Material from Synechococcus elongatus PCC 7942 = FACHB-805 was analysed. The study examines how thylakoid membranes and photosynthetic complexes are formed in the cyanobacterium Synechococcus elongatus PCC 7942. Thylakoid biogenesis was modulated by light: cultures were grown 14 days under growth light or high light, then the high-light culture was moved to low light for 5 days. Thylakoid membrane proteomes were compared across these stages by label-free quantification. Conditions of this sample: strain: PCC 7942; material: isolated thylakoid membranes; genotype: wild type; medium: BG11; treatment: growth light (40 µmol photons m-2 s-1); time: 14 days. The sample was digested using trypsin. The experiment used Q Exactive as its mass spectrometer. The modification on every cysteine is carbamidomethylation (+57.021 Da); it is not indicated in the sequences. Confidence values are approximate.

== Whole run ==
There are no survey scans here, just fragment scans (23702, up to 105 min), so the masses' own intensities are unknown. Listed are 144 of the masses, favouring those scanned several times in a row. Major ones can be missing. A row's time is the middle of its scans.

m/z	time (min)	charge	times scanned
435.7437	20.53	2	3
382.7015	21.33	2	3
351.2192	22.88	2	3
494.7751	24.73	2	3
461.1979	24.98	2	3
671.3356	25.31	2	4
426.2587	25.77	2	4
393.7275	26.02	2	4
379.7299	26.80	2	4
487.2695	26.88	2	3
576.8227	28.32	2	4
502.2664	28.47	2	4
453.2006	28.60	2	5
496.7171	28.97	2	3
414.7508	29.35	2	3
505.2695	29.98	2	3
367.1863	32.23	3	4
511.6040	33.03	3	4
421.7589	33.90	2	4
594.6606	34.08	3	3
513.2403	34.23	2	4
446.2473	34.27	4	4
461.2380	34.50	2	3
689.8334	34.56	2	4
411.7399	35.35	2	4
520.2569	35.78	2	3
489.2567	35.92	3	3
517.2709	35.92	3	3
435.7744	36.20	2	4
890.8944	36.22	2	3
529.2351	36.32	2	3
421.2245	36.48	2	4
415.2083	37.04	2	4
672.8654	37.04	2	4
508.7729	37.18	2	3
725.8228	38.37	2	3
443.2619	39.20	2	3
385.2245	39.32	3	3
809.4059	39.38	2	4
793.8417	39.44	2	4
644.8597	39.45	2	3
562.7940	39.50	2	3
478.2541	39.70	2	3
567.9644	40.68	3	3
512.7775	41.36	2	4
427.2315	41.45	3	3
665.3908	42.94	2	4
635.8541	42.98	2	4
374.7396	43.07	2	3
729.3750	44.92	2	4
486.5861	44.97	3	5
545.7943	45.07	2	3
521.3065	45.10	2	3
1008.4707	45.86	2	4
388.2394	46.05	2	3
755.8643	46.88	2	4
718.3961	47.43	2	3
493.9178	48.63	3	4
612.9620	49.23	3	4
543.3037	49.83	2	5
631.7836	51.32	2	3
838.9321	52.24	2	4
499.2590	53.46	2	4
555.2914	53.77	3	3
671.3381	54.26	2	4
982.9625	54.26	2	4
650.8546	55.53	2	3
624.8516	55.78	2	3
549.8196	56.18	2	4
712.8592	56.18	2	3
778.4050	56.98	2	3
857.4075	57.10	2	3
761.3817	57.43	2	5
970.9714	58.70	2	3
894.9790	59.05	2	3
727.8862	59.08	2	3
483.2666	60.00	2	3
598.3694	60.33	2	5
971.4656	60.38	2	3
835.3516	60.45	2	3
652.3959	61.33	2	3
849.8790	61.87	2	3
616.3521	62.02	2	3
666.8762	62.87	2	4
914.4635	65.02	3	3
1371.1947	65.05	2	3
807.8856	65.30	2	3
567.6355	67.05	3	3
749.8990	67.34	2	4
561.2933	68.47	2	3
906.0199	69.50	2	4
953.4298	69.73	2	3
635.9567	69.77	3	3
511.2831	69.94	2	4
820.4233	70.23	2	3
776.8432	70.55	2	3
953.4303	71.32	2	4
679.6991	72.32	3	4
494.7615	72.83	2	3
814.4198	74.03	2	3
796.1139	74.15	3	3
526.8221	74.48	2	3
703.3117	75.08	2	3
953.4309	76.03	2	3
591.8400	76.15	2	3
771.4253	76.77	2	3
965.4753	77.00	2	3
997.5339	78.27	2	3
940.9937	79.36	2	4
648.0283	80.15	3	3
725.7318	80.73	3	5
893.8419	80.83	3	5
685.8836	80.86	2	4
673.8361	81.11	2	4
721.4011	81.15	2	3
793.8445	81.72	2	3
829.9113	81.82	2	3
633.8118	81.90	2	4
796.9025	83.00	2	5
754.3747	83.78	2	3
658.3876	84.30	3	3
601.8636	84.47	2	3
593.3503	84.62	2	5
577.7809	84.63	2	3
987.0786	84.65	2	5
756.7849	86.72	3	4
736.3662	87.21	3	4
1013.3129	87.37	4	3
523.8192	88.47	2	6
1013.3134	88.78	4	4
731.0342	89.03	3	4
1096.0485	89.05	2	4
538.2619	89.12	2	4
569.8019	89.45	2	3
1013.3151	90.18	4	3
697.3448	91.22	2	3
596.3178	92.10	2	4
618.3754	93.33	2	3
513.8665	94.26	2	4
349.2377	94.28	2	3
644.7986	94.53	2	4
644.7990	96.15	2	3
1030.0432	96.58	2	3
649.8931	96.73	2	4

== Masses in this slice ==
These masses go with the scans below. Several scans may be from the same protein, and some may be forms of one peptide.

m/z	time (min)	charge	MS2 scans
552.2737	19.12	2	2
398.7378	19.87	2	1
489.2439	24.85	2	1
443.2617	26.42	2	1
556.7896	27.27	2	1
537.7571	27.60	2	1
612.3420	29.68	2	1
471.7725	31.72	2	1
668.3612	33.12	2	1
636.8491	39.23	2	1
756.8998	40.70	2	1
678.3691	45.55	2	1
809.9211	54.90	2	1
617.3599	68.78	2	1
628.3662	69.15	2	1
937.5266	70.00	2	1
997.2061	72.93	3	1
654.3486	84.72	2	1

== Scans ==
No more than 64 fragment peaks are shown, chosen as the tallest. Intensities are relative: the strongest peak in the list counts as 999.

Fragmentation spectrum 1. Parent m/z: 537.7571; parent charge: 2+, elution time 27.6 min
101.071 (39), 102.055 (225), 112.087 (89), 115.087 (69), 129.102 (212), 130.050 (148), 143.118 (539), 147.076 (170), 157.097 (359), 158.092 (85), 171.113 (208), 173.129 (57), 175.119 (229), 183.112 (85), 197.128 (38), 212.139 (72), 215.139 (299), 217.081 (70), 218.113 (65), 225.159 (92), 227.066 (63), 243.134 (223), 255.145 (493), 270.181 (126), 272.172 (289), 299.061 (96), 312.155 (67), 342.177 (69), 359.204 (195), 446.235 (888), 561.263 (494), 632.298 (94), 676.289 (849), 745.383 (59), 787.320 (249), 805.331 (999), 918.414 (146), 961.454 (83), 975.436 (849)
Peptide call: VGLEDDSSPR
Match probability: 99%
Protein: Diguanylate cyclase with GAF sensor (Synpcc7942_1643, Q31MP6)
Explained peaks:
y7: 805.331
y4: 446.235
y6: 676.289
y9: 975.436
int GL-CO: 143.118
y5: 561.263
y2-NH3: 255.145
b2: 157.097
int LE-CO: 215.139
y2: 272.172
y7-H2O: 787.320
y1: 175.119
imm E: 102.055
int LE: 243.134
a2: 129.102
int GL: 171.113
y3: 359.204
y8: 918.414
b3: 270.181
imm R-NH3: 112.087
y1-NH3: 158.092
y3-NH3: 342.177

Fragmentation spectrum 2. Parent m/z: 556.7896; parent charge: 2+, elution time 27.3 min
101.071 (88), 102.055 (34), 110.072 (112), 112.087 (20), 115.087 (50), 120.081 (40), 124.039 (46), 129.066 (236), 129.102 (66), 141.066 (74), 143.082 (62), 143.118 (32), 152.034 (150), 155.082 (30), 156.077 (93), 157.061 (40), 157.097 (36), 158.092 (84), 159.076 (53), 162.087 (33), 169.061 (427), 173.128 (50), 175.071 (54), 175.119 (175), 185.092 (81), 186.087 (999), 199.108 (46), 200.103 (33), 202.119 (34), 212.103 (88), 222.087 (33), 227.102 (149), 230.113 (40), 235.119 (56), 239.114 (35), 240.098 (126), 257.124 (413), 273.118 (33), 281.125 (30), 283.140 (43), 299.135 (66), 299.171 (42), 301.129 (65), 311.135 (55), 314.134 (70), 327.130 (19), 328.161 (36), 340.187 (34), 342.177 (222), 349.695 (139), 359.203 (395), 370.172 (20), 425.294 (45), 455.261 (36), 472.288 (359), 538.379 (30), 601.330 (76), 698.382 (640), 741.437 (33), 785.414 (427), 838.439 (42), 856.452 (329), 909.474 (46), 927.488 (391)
Peptide call: GQAASPEIPSR
Match probability: 99%
Protein: Peptidase C14 caspase domain-containing protein (Synpcc7942_0296, Q31RJ1)
Explained peaks:
b2: 186.087
y6: 698.382
y7: 785.414
b2-NH3: 169.061
b3: 257.124
y3: 359.203
y9: 927.488
y4: 472.288
y8: 856.452
y3-NH3: 342.177
y1: 175.119
int PE: 227.102
y6 2+: 349.695
b3-NH3: 240.098
int AAS-H2O: 212.103
imm Q: 101.071
a2: 158.092
int SP: 185.092
y5: 601.330
int AS-H2O: 141.066
int SPE: 314.134
int AA: 143.082
b4-NH3: 311.135
int AS: 159.076
int AA-CO: 115.087
int PE-CO: 199.108
y9-H2O: 909.474
y8-H2O: 838.439
int AAS: 230.113
int SP-CO: 157.097
b4: 328.161
y4-NH3: 455.261
b3-H2O: 239.114
int PEI: 340.187
imm E: 102.055
int QA: 200.103
imm R-NH3: 112.087

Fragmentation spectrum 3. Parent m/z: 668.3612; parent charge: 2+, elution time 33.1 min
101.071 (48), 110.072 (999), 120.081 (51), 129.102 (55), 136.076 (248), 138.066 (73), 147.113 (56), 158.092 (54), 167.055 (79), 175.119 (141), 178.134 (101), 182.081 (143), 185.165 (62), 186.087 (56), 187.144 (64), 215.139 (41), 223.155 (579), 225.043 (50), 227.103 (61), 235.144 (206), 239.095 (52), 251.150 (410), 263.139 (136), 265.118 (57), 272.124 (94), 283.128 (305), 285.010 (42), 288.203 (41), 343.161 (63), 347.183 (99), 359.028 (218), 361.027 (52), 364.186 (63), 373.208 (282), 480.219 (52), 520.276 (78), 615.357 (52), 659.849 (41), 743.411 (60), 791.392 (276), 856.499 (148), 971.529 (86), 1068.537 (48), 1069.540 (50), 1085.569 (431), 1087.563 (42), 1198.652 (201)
Peptide call: HLNDLQQQALR
Match probability: 99%
Protein: Diguanylate cyclase with GAF sensor (Synpcc7942_1643, Q31MP6)
Explained peaks:
imm H: 110.072
a2: 223.155
y9: 1085.569
b2: 251.150
y10: 1198.652
y7: 856.499
y1: 175.119
b3-H2O: 347.183
y8: 971.529
int LND: 343.161
y6: 743.411
y1-NH3: 158.092
y5: 615.357
b4: 480.219
y9-NH3 isotope: 1069.540
imm Q: 101.071
y9-NH3: 1068.537
prec-NH3 2+: 659.849
y2: 288.203

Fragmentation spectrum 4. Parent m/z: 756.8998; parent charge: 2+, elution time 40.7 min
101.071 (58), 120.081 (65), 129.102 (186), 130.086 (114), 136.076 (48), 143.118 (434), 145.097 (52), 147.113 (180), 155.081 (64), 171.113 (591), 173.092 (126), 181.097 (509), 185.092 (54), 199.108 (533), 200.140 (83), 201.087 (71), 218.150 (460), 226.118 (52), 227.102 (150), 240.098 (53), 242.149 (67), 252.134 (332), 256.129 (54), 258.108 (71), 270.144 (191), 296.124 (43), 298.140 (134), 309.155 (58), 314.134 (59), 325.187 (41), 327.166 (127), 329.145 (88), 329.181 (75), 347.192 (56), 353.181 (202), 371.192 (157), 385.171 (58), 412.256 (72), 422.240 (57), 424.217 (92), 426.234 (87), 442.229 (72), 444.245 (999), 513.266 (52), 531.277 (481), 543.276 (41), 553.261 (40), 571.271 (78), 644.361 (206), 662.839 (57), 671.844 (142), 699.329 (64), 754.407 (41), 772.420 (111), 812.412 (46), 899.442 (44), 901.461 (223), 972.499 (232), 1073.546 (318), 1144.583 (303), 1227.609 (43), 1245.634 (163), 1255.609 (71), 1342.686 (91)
Peptide call: GLPTATAEQLSPEAK
Match probability: 99%
Protein: Peptidase C14 caspase domain-containing protein (Synpcc7942_0296, Q31RJ1)
Explained peaks:
y4: 444.245
b2: 171.113
int PT: 199.108
int PT-H2O: 181.097
y5: 531.277
y2: 218.150
a2: 143.118
int PTA-H2O: 252.134
y10: 1073.546
y11: 1144.583
y9: 972.499
y8: 901.461
y6: 644.361
int EQL-H2O: 353.181
int PTA: 270.144
y1-H2O: 129.102
y1: 147.113
y12: 1245.634
int EQL: 371.192
int PE: 227.102
y13 2+: 671.844
int PEA: 298.140
int TA: 173.092
y1-NH3: 130.086
y7: 772.420
y13: 1342.686
int AEQ: 329.145
y4-H2O: 426.234
y2-H2O: 200.140
int PTATAE: 571.271
y3-H2O: 329.181
y8-H2O 2+: 442.229
int EQ: 258.108
int AE: 201.087
int QL: 242.149
int TA-H2O: 155.081
int SPE: 314.134
imm Q: 101.071
int SPEA: 385.171
y13-H2O 2+: 662.839
b5-H2O: 422.240
y3: 347.192
int SP: 185.092
int EQ-H2O: 240.098
int TA-CO: 145.097
y5-H2O: 513.266
int SPE-H2O: 296.124
y7-H2O: 754.407

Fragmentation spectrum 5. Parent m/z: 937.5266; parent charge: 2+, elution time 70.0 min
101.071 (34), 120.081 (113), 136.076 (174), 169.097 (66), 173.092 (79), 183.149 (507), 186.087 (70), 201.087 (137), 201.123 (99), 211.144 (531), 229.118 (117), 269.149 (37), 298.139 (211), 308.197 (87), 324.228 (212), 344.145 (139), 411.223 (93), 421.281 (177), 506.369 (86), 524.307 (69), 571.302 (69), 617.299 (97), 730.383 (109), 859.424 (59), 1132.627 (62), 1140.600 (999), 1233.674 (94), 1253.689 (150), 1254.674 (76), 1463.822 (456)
Peptide call: AEPLPLLPAIELGAGQER
Match probability: 90%
Protein: Peptidase C14 caspase domain-containing protein (Synpcc7942_0296, Q31RJ1)
Explained peaks:
y11: 1140.600
int PL: 211.144
int PL-CO: 183.149
y14: 1463.822
int LPL: 324.228
b3: 298.139
int PLPL: 421.281
y12: 1253.689
b2: 201.087
y7: 730.383
y6: 617.299
b4: 411.223
int PLP: 308.197
a2: 173.092
int GQ: 186.087
int PAIEL: 524.307
int PA: 169.097
y8: 859.424
imm Q: 101.071

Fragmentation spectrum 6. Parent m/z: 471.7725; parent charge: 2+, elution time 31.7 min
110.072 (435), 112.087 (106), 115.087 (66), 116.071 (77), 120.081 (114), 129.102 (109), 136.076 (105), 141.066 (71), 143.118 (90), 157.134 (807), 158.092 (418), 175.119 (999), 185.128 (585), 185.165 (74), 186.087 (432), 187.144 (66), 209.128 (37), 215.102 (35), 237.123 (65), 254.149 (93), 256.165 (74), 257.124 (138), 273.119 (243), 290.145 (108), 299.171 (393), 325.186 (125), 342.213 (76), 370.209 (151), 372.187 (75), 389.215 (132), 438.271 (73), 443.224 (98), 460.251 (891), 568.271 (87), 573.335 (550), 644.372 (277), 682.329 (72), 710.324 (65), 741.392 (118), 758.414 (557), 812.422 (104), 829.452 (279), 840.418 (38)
Peptide call: LANAIAVDR
Match probability: 99%
Protein: Peptidase C14 caspase domain-containing protein (Synpcc7942_0296, Q31RJ1)
Explained peaks:
y1: 175.119
y4: 460.251
a2: 157.134
b2: 185.128
y7: 758.414
y5: 573.335
int AN: 186.087
y1-NH3: 158.092
b3: 299.171
y8: 829.452
y6: 644.372
y2-NH3: 273.119
b4: 370.209
int ANA: 257.124
y3: 389.215
y7-NH3: 741.392
y2: 290.145
imm R-NH3: 112.087
y8-NH3: 812.422
y4-NH3: 443.224
a4: 342.213
y3-NH3: 372.187
int AIA: 256.165
int VD: 215.102

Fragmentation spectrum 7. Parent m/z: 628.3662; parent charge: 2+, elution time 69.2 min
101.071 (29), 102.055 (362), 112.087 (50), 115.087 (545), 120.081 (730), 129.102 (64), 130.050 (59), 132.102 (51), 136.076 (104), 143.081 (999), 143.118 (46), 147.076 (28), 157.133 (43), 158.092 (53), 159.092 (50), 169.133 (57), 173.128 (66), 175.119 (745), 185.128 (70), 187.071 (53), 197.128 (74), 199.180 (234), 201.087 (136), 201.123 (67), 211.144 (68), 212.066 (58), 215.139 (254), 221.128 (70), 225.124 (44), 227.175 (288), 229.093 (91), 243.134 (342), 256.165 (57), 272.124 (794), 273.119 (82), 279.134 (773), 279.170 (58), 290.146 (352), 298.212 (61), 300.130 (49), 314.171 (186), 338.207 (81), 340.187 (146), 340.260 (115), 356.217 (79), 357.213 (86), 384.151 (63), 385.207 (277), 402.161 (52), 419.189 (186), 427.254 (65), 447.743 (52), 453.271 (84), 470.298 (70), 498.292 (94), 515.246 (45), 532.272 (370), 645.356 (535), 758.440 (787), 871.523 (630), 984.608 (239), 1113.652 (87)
Peptide call: AAELLLLLEDR
Match probability: 99%
Protein: Peptidase C14 caspase domain-containing protein (Synpcc7942_0296, Q31RJ1)
Explained peaks:
b2: 143.081
b3: 272.124
y6: 758.440
y1: 175.119
y7: 871.523
a2: 115.087
y5: 645.356
y4: 532.272
imm E: 102.055
y2: 290.146
int EL: 243.134
int LL: 227.175
b4: 385.207
int EL-CO: 215.139
y8: 984.608
int LL-CO: 199.180
int AEL: 314.171
y3: 419.189
int AE: 201.087
int LLL: 340.260
b5: 498.292
y9: 1113.652
a4: 357.213
y2-NH3: 273.119
int ELL-H2O: 338.207
int ELL: 356.217
a5: 470.298
int AELL: 427.254
y1-NH3: 158.092
y3-NH3: 402.161
imm R-NH3: 112.087
y4-NH3: 515.246
int EL-H2O: 225.124

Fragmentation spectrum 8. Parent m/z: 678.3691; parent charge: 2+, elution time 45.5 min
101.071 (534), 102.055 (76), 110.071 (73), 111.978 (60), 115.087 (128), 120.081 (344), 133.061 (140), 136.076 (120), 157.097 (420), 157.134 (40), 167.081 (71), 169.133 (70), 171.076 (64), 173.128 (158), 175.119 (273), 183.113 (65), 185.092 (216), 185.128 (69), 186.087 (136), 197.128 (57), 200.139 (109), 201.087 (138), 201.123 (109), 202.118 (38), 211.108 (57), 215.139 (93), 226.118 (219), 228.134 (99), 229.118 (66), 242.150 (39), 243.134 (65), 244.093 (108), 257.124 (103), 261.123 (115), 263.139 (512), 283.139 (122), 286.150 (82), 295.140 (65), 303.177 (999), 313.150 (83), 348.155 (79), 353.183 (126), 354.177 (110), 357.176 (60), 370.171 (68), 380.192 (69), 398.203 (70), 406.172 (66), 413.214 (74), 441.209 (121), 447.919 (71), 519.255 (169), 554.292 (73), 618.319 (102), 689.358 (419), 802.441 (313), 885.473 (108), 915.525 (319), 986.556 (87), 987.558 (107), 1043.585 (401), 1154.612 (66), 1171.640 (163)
Peptide call: SPQGALLAVTDQR
Match probability: 99%
Protein: Peptidase C14 caspase domain-containing protein (Synpcc7942_0296, Q31RJ1)
Explained peaks:
y2: 303.177
imm Q: 101.071
a2: 157.097
y6: 689.358
y10: 1043.585
y8: 915.525
y7: 802.441
y1: 175.119
int PQ: 226.118
b2: 185.092
y4: 519.255
y11: 1171.640
int VT-CO: 173.128
int QG: 186.087
int PQG: 283.139
b5: 441.209
int PQGA: 354.177
int VT: 201.123
int DQ: 244.093
y9 isotope: 987.558
int QGA: 257.124
y5: 618.319
y9: 986.556
b3: 313.150
y2-NH3: 286.150
a5: 413.214
b6: 554.292
b2-H2O: 167.081
int AL: 185.128
b4: 370.171
y11-NH3: 1154.612
int VT-H2O: 183.113
b3-H2O: 295.140
int AL-CO: 157.134
int GAL: 242.150

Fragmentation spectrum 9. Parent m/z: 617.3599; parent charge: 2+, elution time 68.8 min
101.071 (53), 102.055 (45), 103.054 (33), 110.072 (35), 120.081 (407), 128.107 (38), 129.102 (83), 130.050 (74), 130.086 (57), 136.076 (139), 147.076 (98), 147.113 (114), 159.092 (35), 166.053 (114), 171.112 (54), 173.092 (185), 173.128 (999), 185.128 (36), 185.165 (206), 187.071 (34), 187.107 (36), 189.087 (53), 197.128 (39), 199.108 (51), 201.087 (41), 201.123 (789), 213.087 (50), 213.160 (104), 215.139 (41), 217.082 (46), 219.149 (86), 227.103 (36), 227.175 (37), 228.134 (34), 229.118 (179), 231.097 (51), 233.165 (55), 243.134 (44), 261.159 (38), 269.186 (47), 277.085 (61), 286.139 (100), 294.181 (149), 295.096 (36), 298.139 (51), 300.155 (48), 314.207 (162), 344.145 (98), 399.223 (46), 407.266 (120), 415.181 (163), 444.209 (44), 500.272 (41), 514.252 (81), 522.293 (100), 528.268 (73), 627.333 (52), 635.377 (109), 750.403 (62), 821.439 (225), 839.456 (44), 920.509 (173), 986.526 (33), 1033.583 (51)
Peptide call: SLIVADIDLFK
Match probability: 99%
Protein: Diguanylate cyclase with GAF sensor (Synpcc7942_1643, Q31MP6)
Explained peaks:
a2: 173.128
b2: 201.123
imm F: 120.081
y7: 821.439
int IV-CO: 185.165
int DI: 229.118
y8: 920.509
int ADID: 415.181
b3: 314.207
y2: 294.181
y3: 407.266
y1: 147.113
y5: 635.377
int IV: 213.160
y4: 522.293
int VAD: 286.139
int DID: 344.145
y1-H2O: 129.102
y6: 750.403
y1-NH3: 130.086
int LF-CO: 233.165
int VA: 171.112
y9: 1033.583
int ADI: 300.155
int IVAD: 399.223
int LF: 261.159
int LI: 227.175
int AD: 187.071

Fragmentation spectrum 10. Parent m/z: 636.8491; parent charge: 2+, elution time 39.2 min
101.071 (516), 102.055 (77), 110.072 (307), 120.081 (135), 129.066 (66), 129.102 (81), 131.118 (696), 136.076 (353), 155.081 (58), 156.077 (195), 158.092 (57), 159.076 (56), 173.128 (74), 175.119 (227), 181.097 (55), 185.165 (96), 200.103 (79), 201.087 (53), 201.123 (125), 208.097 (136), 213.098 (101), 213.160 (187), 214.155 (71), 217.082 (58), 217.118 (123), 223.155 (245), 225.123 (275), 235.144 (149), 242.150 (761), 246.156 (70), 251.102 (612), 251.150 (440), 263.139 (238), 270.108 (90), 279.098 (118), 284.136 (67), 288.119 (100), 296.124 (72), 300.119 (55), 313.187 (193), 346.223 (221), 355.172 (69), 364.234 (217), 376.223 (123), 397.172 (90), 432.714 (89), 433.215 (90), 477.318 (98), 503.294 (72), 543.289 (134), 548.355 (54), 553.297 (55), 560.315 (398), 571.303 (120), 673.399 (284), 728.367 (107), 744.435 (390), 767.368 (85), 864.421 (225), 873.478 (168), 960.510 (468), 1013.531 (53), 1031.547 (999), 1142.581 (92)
Peptide call: LQASEALGSQLR
Match probability: 99%
Protein: Peptidase C14 caspase domain-containing protein (Synpcc7942_0296, Q31RJ1)
Explained peaks:
y10: 1031.547
b2: 242.150
imm Q: 101.071
y9: 960.510
y5: 560.315
y7: 744.435
y6: 673.399
b2-NH3: 225.123
y1: 175.119
b3: 313.187
y8: 873.478
y5-NH3: 543.289
y11-H2O 2+: 571.303
int ASE: 288.119
y11-NH3: 1142.581
int ASE-H2O: 270.108
imm E: 102.055
y4: 503.294
a2: 214.155
y1-NH3: 158.092
y10-H2O: 1013.531

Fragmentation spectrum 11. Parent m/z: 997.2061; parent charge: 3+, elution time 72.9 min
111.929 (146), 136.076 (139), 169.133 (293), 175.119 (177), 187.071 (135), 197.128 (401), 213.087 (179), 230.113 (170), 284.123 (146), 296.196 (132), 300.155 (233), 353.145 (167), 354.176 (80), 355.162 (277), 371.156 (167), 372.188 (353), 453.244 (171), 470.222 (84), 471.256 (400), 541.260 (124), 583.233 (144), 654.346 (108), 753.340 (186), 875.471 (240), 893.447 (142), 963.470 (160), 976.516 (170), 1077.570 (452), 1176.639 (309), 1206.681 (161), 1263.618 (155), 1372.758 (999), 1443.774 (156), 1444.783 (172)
Peptide call: QTAAVPLPDPGSEVAIAPVVTTTQTWALR
Match probability: 90%
Protein: Peptidase C14 caspase domain-containing protein (Synpcc7942_0296, Q31RJ1)
Explained peaks:
y12: 1372.758
y9: 1077.570
int VP: 197.128
b5: 471.256
b4: 372.188
y10: 1176.639
int VP-CO: 169.133
b4-NH3: 355.162
y7: 875.471
int EVA: 300.155
b2-NH3: 213.087
y1: 175.119
b5-H2O: 453.244
b2: 230.113
y8: 976.516
int PGSE: 371.156
b13: 1263.618
b3-NH3: 284.123
int PDPGSE: 583.233
int PVV: 296.196
int PGSEVA: 541.260
int PGSEV: 470.222
b4-H2O: 354.176

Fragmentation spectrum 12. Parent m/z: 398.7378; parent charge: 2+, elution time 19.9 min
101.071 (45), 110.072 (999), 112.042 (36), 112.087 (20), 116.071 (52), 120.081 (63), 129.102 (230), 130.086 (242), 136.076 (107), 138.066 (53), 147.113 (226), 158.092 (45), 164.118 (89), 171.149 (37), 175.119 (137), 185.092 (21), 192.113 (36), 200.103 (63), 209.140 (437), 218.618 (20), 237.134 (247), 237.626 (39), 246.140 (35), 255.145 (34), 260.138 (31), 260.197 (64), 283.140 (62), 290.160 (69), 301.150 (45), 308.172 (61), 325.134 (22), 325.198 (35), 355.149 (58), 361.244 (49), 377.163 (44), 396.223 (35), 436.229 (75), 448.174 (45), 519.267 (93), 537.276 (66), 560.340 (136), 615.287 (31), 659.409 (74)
Peptide call: HVAQTLK
Match probability: 99%
Protein: Diguanylate cyclase with GAF sensor (Synpcc7942_1643, Q31MP6)
Explained peaks:
imm H: 110.072
a2: 209.140
b2: 237.134
y1-NH3: 130.086
y1-H2O: 129.102
y1: 147.113
y5: 560.340
b5-H2O: 519.267
b4: 436.229
y6: 659.409
b3-H2O: 290.160
b5: 537.276
y2: 260.197
int AQ: 200.103
int AQT-H2O: 283.140
b3: 308.172
y3: 361.244
imm Q: 101.071
int AQT: 301.150
b5-H2O 2+: 260.138
b4 2+: 218.618

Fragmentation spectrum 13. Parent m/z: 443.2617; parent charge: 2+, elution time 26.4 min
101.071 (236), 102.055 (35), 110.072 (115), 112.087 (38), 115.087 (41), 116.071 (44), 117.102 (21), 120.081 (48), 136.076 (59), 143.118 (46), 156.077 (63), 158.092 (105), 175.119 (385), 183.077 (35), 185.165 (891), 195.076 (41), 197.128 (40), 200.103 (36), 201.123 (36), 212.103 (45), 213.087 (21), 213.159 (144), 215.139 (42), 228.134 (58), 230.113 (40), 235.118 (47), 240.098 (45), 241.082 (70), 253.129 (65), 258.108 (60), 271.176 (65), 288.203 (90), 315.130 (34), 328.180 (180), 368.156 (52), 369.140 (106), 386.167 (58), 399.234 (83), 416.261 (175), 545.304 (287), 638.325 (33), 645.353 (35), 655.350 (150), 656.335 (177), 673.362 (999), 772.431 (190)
Peptide call: LVQEQLR
Match probability: 99%
Protein: Peptidase C14 caspase domain-containing protein (Synpcc7942_0296, Q31RJ1)
Explained peaks:
y5: 673.362
a2: 185.165
y1: 175.119
y4: 545.304
imm Q: 101.071
y6: 772.431
y5-H2O 2+: 328.180
y5-NH3: 656.335
y3: 416.261
y5-H2O: 655.350
b2: 213.159
y1-NH3: 158.092
y2: 288.203
y3-NH3: 399.234
y2-NH3: 271.176
int QE: 258.108
int VQ: 228.134
int QEQ: 386.167
int QEQ-H2O: 368.156
int QE-H2O: 240.098
int QE-CO: 230.113
imm R-NH3: 112.087
imm E: 102.055

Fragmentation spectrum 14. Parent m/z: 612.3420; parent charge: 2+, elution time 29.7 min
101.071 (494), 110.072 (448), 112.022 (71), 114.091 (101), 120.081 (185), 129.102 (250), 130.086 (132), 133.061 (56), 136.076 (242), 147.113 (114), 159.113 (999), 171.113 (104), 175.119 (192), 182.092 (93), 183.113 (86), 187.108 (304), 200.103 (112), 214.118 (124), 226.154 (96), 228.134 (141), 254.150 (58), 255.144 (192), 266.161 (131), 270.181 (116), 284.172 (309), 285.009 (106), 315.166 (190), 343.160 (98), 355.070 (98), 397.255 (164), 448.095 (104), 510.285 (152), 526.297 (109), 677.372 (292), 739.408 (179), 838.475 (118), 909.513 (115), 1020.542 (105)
Peptide call: SVQAVNVELHK
Match probability: 99%
Protein: Diguanylate cyclase with GAF sensor (Synpcc7942_1643, Q31MP6)
Explained peaks:
a2: 159.113
imm Q: 101.071
imm H: 110.072
y2: 284.172
b2: 187.108
y1-H2O: 129.102
b3: 315.166
y6: 739.408
y3: 397.255
y9-H2O 2+: 510.285
int VQ: 228.134
y1-NH3: 130.086
y2-H2O: 266.161
int VN: 214.118
y7: 838.475
y8: 909.513
y1: 147.113
int QA: 200.103
y4: 526.297
y9-NH3: 1020.542
int AV: 171.113
int NVE: 343.160

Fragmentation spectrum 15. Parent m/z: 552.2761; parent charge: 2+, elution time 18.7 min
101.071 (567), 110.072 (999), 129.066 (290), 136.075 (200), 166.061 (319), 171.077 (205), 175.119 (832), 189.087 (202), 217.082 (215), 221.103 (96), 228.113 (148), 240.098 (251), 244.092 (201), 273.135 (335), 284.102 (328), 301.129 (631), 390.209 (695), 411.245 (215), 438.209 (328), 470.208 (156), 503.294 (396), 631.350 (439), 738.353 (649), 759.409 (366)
Peptide call: TDQQQLSQR
Match probability: 99%
Protein: Peptidase C14 caspase domain-containing protein (Synpcc7942_0296, Q31RJ1)
Explained peaks:
y1: 175.119
y3: 390.209
imm Q: 101.071
y5: 631.350
y4: 503.294
y6: 759.409
b2: 217.082
a2: 189.087

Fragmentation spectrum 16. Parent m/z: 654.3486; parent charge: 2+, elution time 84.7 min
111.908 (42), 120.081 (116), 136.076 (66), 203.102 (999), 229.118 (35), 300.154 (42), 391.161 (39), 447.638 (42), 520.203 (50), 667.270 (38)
Peptide call: FGGEEFVLLLPS
Match probability: 90%
Protein: Diguanylate cyclase with GAF sensor (Synpcc7942_1643, Q31MP6)
Explained peaks:
y2: 203.102
imm F: 120.081
b5: 520.203
b4: 391.161
b6: 667.270

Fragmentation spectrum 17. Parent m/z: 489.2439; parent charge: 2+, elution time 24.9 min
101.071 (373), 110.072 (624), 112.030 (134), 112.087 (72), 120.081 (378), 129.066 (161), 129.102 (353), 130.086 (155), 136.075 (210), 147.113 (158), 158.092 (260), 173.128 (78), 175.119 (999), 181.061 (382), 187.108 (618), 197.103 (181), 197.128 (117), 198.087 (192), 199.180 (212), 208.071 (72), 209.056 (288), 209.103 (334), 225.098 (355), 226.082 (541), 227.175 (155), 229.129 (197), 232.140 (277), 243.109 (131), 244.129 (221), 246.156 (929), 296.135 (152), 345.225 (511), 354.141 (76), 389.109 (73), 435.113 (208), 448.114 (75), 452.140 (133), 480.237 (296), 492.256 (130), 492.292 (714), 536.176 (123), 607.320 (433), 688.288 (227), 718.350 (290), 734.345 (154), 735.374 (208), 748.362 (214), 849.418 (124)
Peptide call: QNQDFVAR
Match probability: 99%
Protein: Diguanylate cyclase with GAF sensor (Synpcc7942_1643, Q31MP6)
Explained peaks:
y1: 175.119
y2: 246.156
y4: 492.292
b2-NH3: 226.082
y3: 345.225
y5: 607.320
imm F: 120.081
a1: 101.071
b2-H2O: 225.098
prec-H2O 2+: 480.237
y6-NH3: 718.350
y1-NH3: 158.092
y6: 735.374
y2-NH3: 229.129
b2: 243.109
y7: 849.418
b3-NH3: 354.141
imm R-NH3: 112.087

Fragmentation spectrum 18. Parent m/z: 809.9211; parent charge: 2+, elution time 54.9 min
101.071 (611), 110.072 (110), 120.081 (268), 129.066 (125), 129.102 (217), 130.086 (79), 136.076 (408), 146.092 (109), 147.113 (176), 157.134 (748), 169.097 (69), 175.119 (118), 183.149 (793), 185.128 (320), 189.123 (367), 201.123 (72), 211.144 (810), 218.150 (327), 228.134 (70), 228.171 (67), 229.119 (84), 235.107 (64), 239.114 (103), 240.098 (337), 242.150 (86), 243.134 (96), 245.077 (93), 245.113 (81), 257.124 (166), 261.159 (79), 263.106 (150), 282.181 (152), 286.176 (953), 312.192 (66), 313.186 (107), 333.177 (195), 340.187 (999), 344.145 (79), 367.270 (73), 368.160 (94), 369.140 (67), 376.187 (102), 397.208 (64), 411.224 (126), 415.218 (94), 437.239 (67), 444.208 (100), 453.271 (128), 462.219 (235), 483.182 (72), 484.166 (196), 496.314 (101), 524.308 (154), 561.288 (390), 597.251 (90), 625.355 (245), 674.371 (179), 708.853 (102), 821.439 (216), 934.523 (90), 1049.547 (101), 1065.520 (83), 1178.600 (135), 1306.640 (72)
Peptide call: AIQQEDLFIVEDAK
Match probability: 99%
Protein: Diguanylate cyclase with GAF sensor (Synpcc7942_1643, Q31MP6)
Explained peaks:
a2: 157.134
imm Q: 101.071
y5: 561.288
y2: 218.150
b2: 185.128
imm F: 120.081
y4: 462.219
y1-H2O: 129.102
y7: 821.439
y3: 333.177
y6: 674.371
y1: 147.113
y10: 1178.600
y7 2+: 411.224
b3: 313.186
y12-H2O 2+: 708.853
int DLF: 376.187
y9: 1049.547
y4-H2O: 444.208
y8: 934.523
int VED: 344.145
y1-NH3: 130.086
y2-NH3: 201.123
y11: 1306.640

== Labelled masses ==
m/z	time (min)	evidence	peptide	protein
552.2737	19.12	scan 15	TDQQQLSQR	Peptidase C14 caspase domain-containing protein (Q31RJ1)
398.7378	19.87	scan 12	HVAQTLK	Diguanylate cyclase with GAF sensor (Q31MP6)
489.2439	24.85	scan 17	QNQDFVAR	Diguanylate cyclase with GAF sensor (Q31MP6)
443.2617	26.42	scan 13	LVQEQLR	Peptidase C14 caspase domain-containing protein (Q31RJ1)
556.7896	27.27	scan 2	GQAASPEIPSR	Peptidase C14 caspase domain-containing protein (Q31RJ1)
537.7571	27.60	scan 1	VGLEDDSSPR	Diguanylate cyclase with GAF sensor (Q31MP6)
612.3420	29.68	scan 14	SVQAVNVELHK	Diguanylate cyclase with GAF sensor (Q31MP6)
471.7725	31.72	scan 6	LANAIAVDR	Peptidase C14 caspase domain-containing protein (Q31RJ1)
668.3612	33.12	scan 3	HLNDLQQQALR	Diguanylate cyclase with GAF sensor (Q31MP6)
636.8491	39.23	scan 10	LQASEALGSQLR	Peptidase C14 caspase domain-containing protein (Q31RJ1)
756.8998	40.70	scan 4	GLPTATAEQLSPEAK	Peptidase C14 caspase domain-containing protein (Q31RJ1)
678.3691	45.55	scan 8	SPQGALLAVTDQR	Peptidase C14 caspase domain-containing protein (Q31RJ1)
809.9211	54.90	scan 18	AIQQEDLFIVEDAK	Diguanylate cyclase with GAF sensor (Q31MP6)
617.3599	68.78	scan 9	SLIVADIDLFK	Diguanylate cyclase with GAF sensor (Q31MP6)
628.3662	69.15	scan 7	AAELLLLLEDR	Peptidase C14 caspase domain-containing protein (Q31RJ1)
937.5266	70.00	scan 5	AEPLPLLPAIELGAGQER	Peptidase C14 caspase domain-containing protein (Q31RJ1)
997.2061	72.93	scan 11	QTAAVPLPDPGSEVAIAPVVTTTQTWALR	Peptidase C14 caspase domain-containing protein (Q31RJ1)
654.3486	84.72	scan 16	FGGEEFVLLLPS	Diguanylate cyclase with GAF sensor (Q31MP6)

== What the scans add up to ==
- Scans 1, 3, 9, 12, 14, 16, 17 and 18: 8 peptides of Diguanylate cyclase with GAF sensor (Synpcc7942_1643, Q31MP6). These scans cover residues 63-72, 80-93, 138-148, 328-338, 373-383, 400-406 and 411-430 of its 506 residues.
- Scans 2, 4, 5, 6, 7, 8, 10, 11, 13 and 15: 10 peptides of Peptidase C14 caspase domain-containing protein (Synpcc7942_0296, Q31RJ1). These scans cover residues 187-208, 231-241, 262-279, 321-345, 495-523, 529-539 and 562-579 of its 671 residues.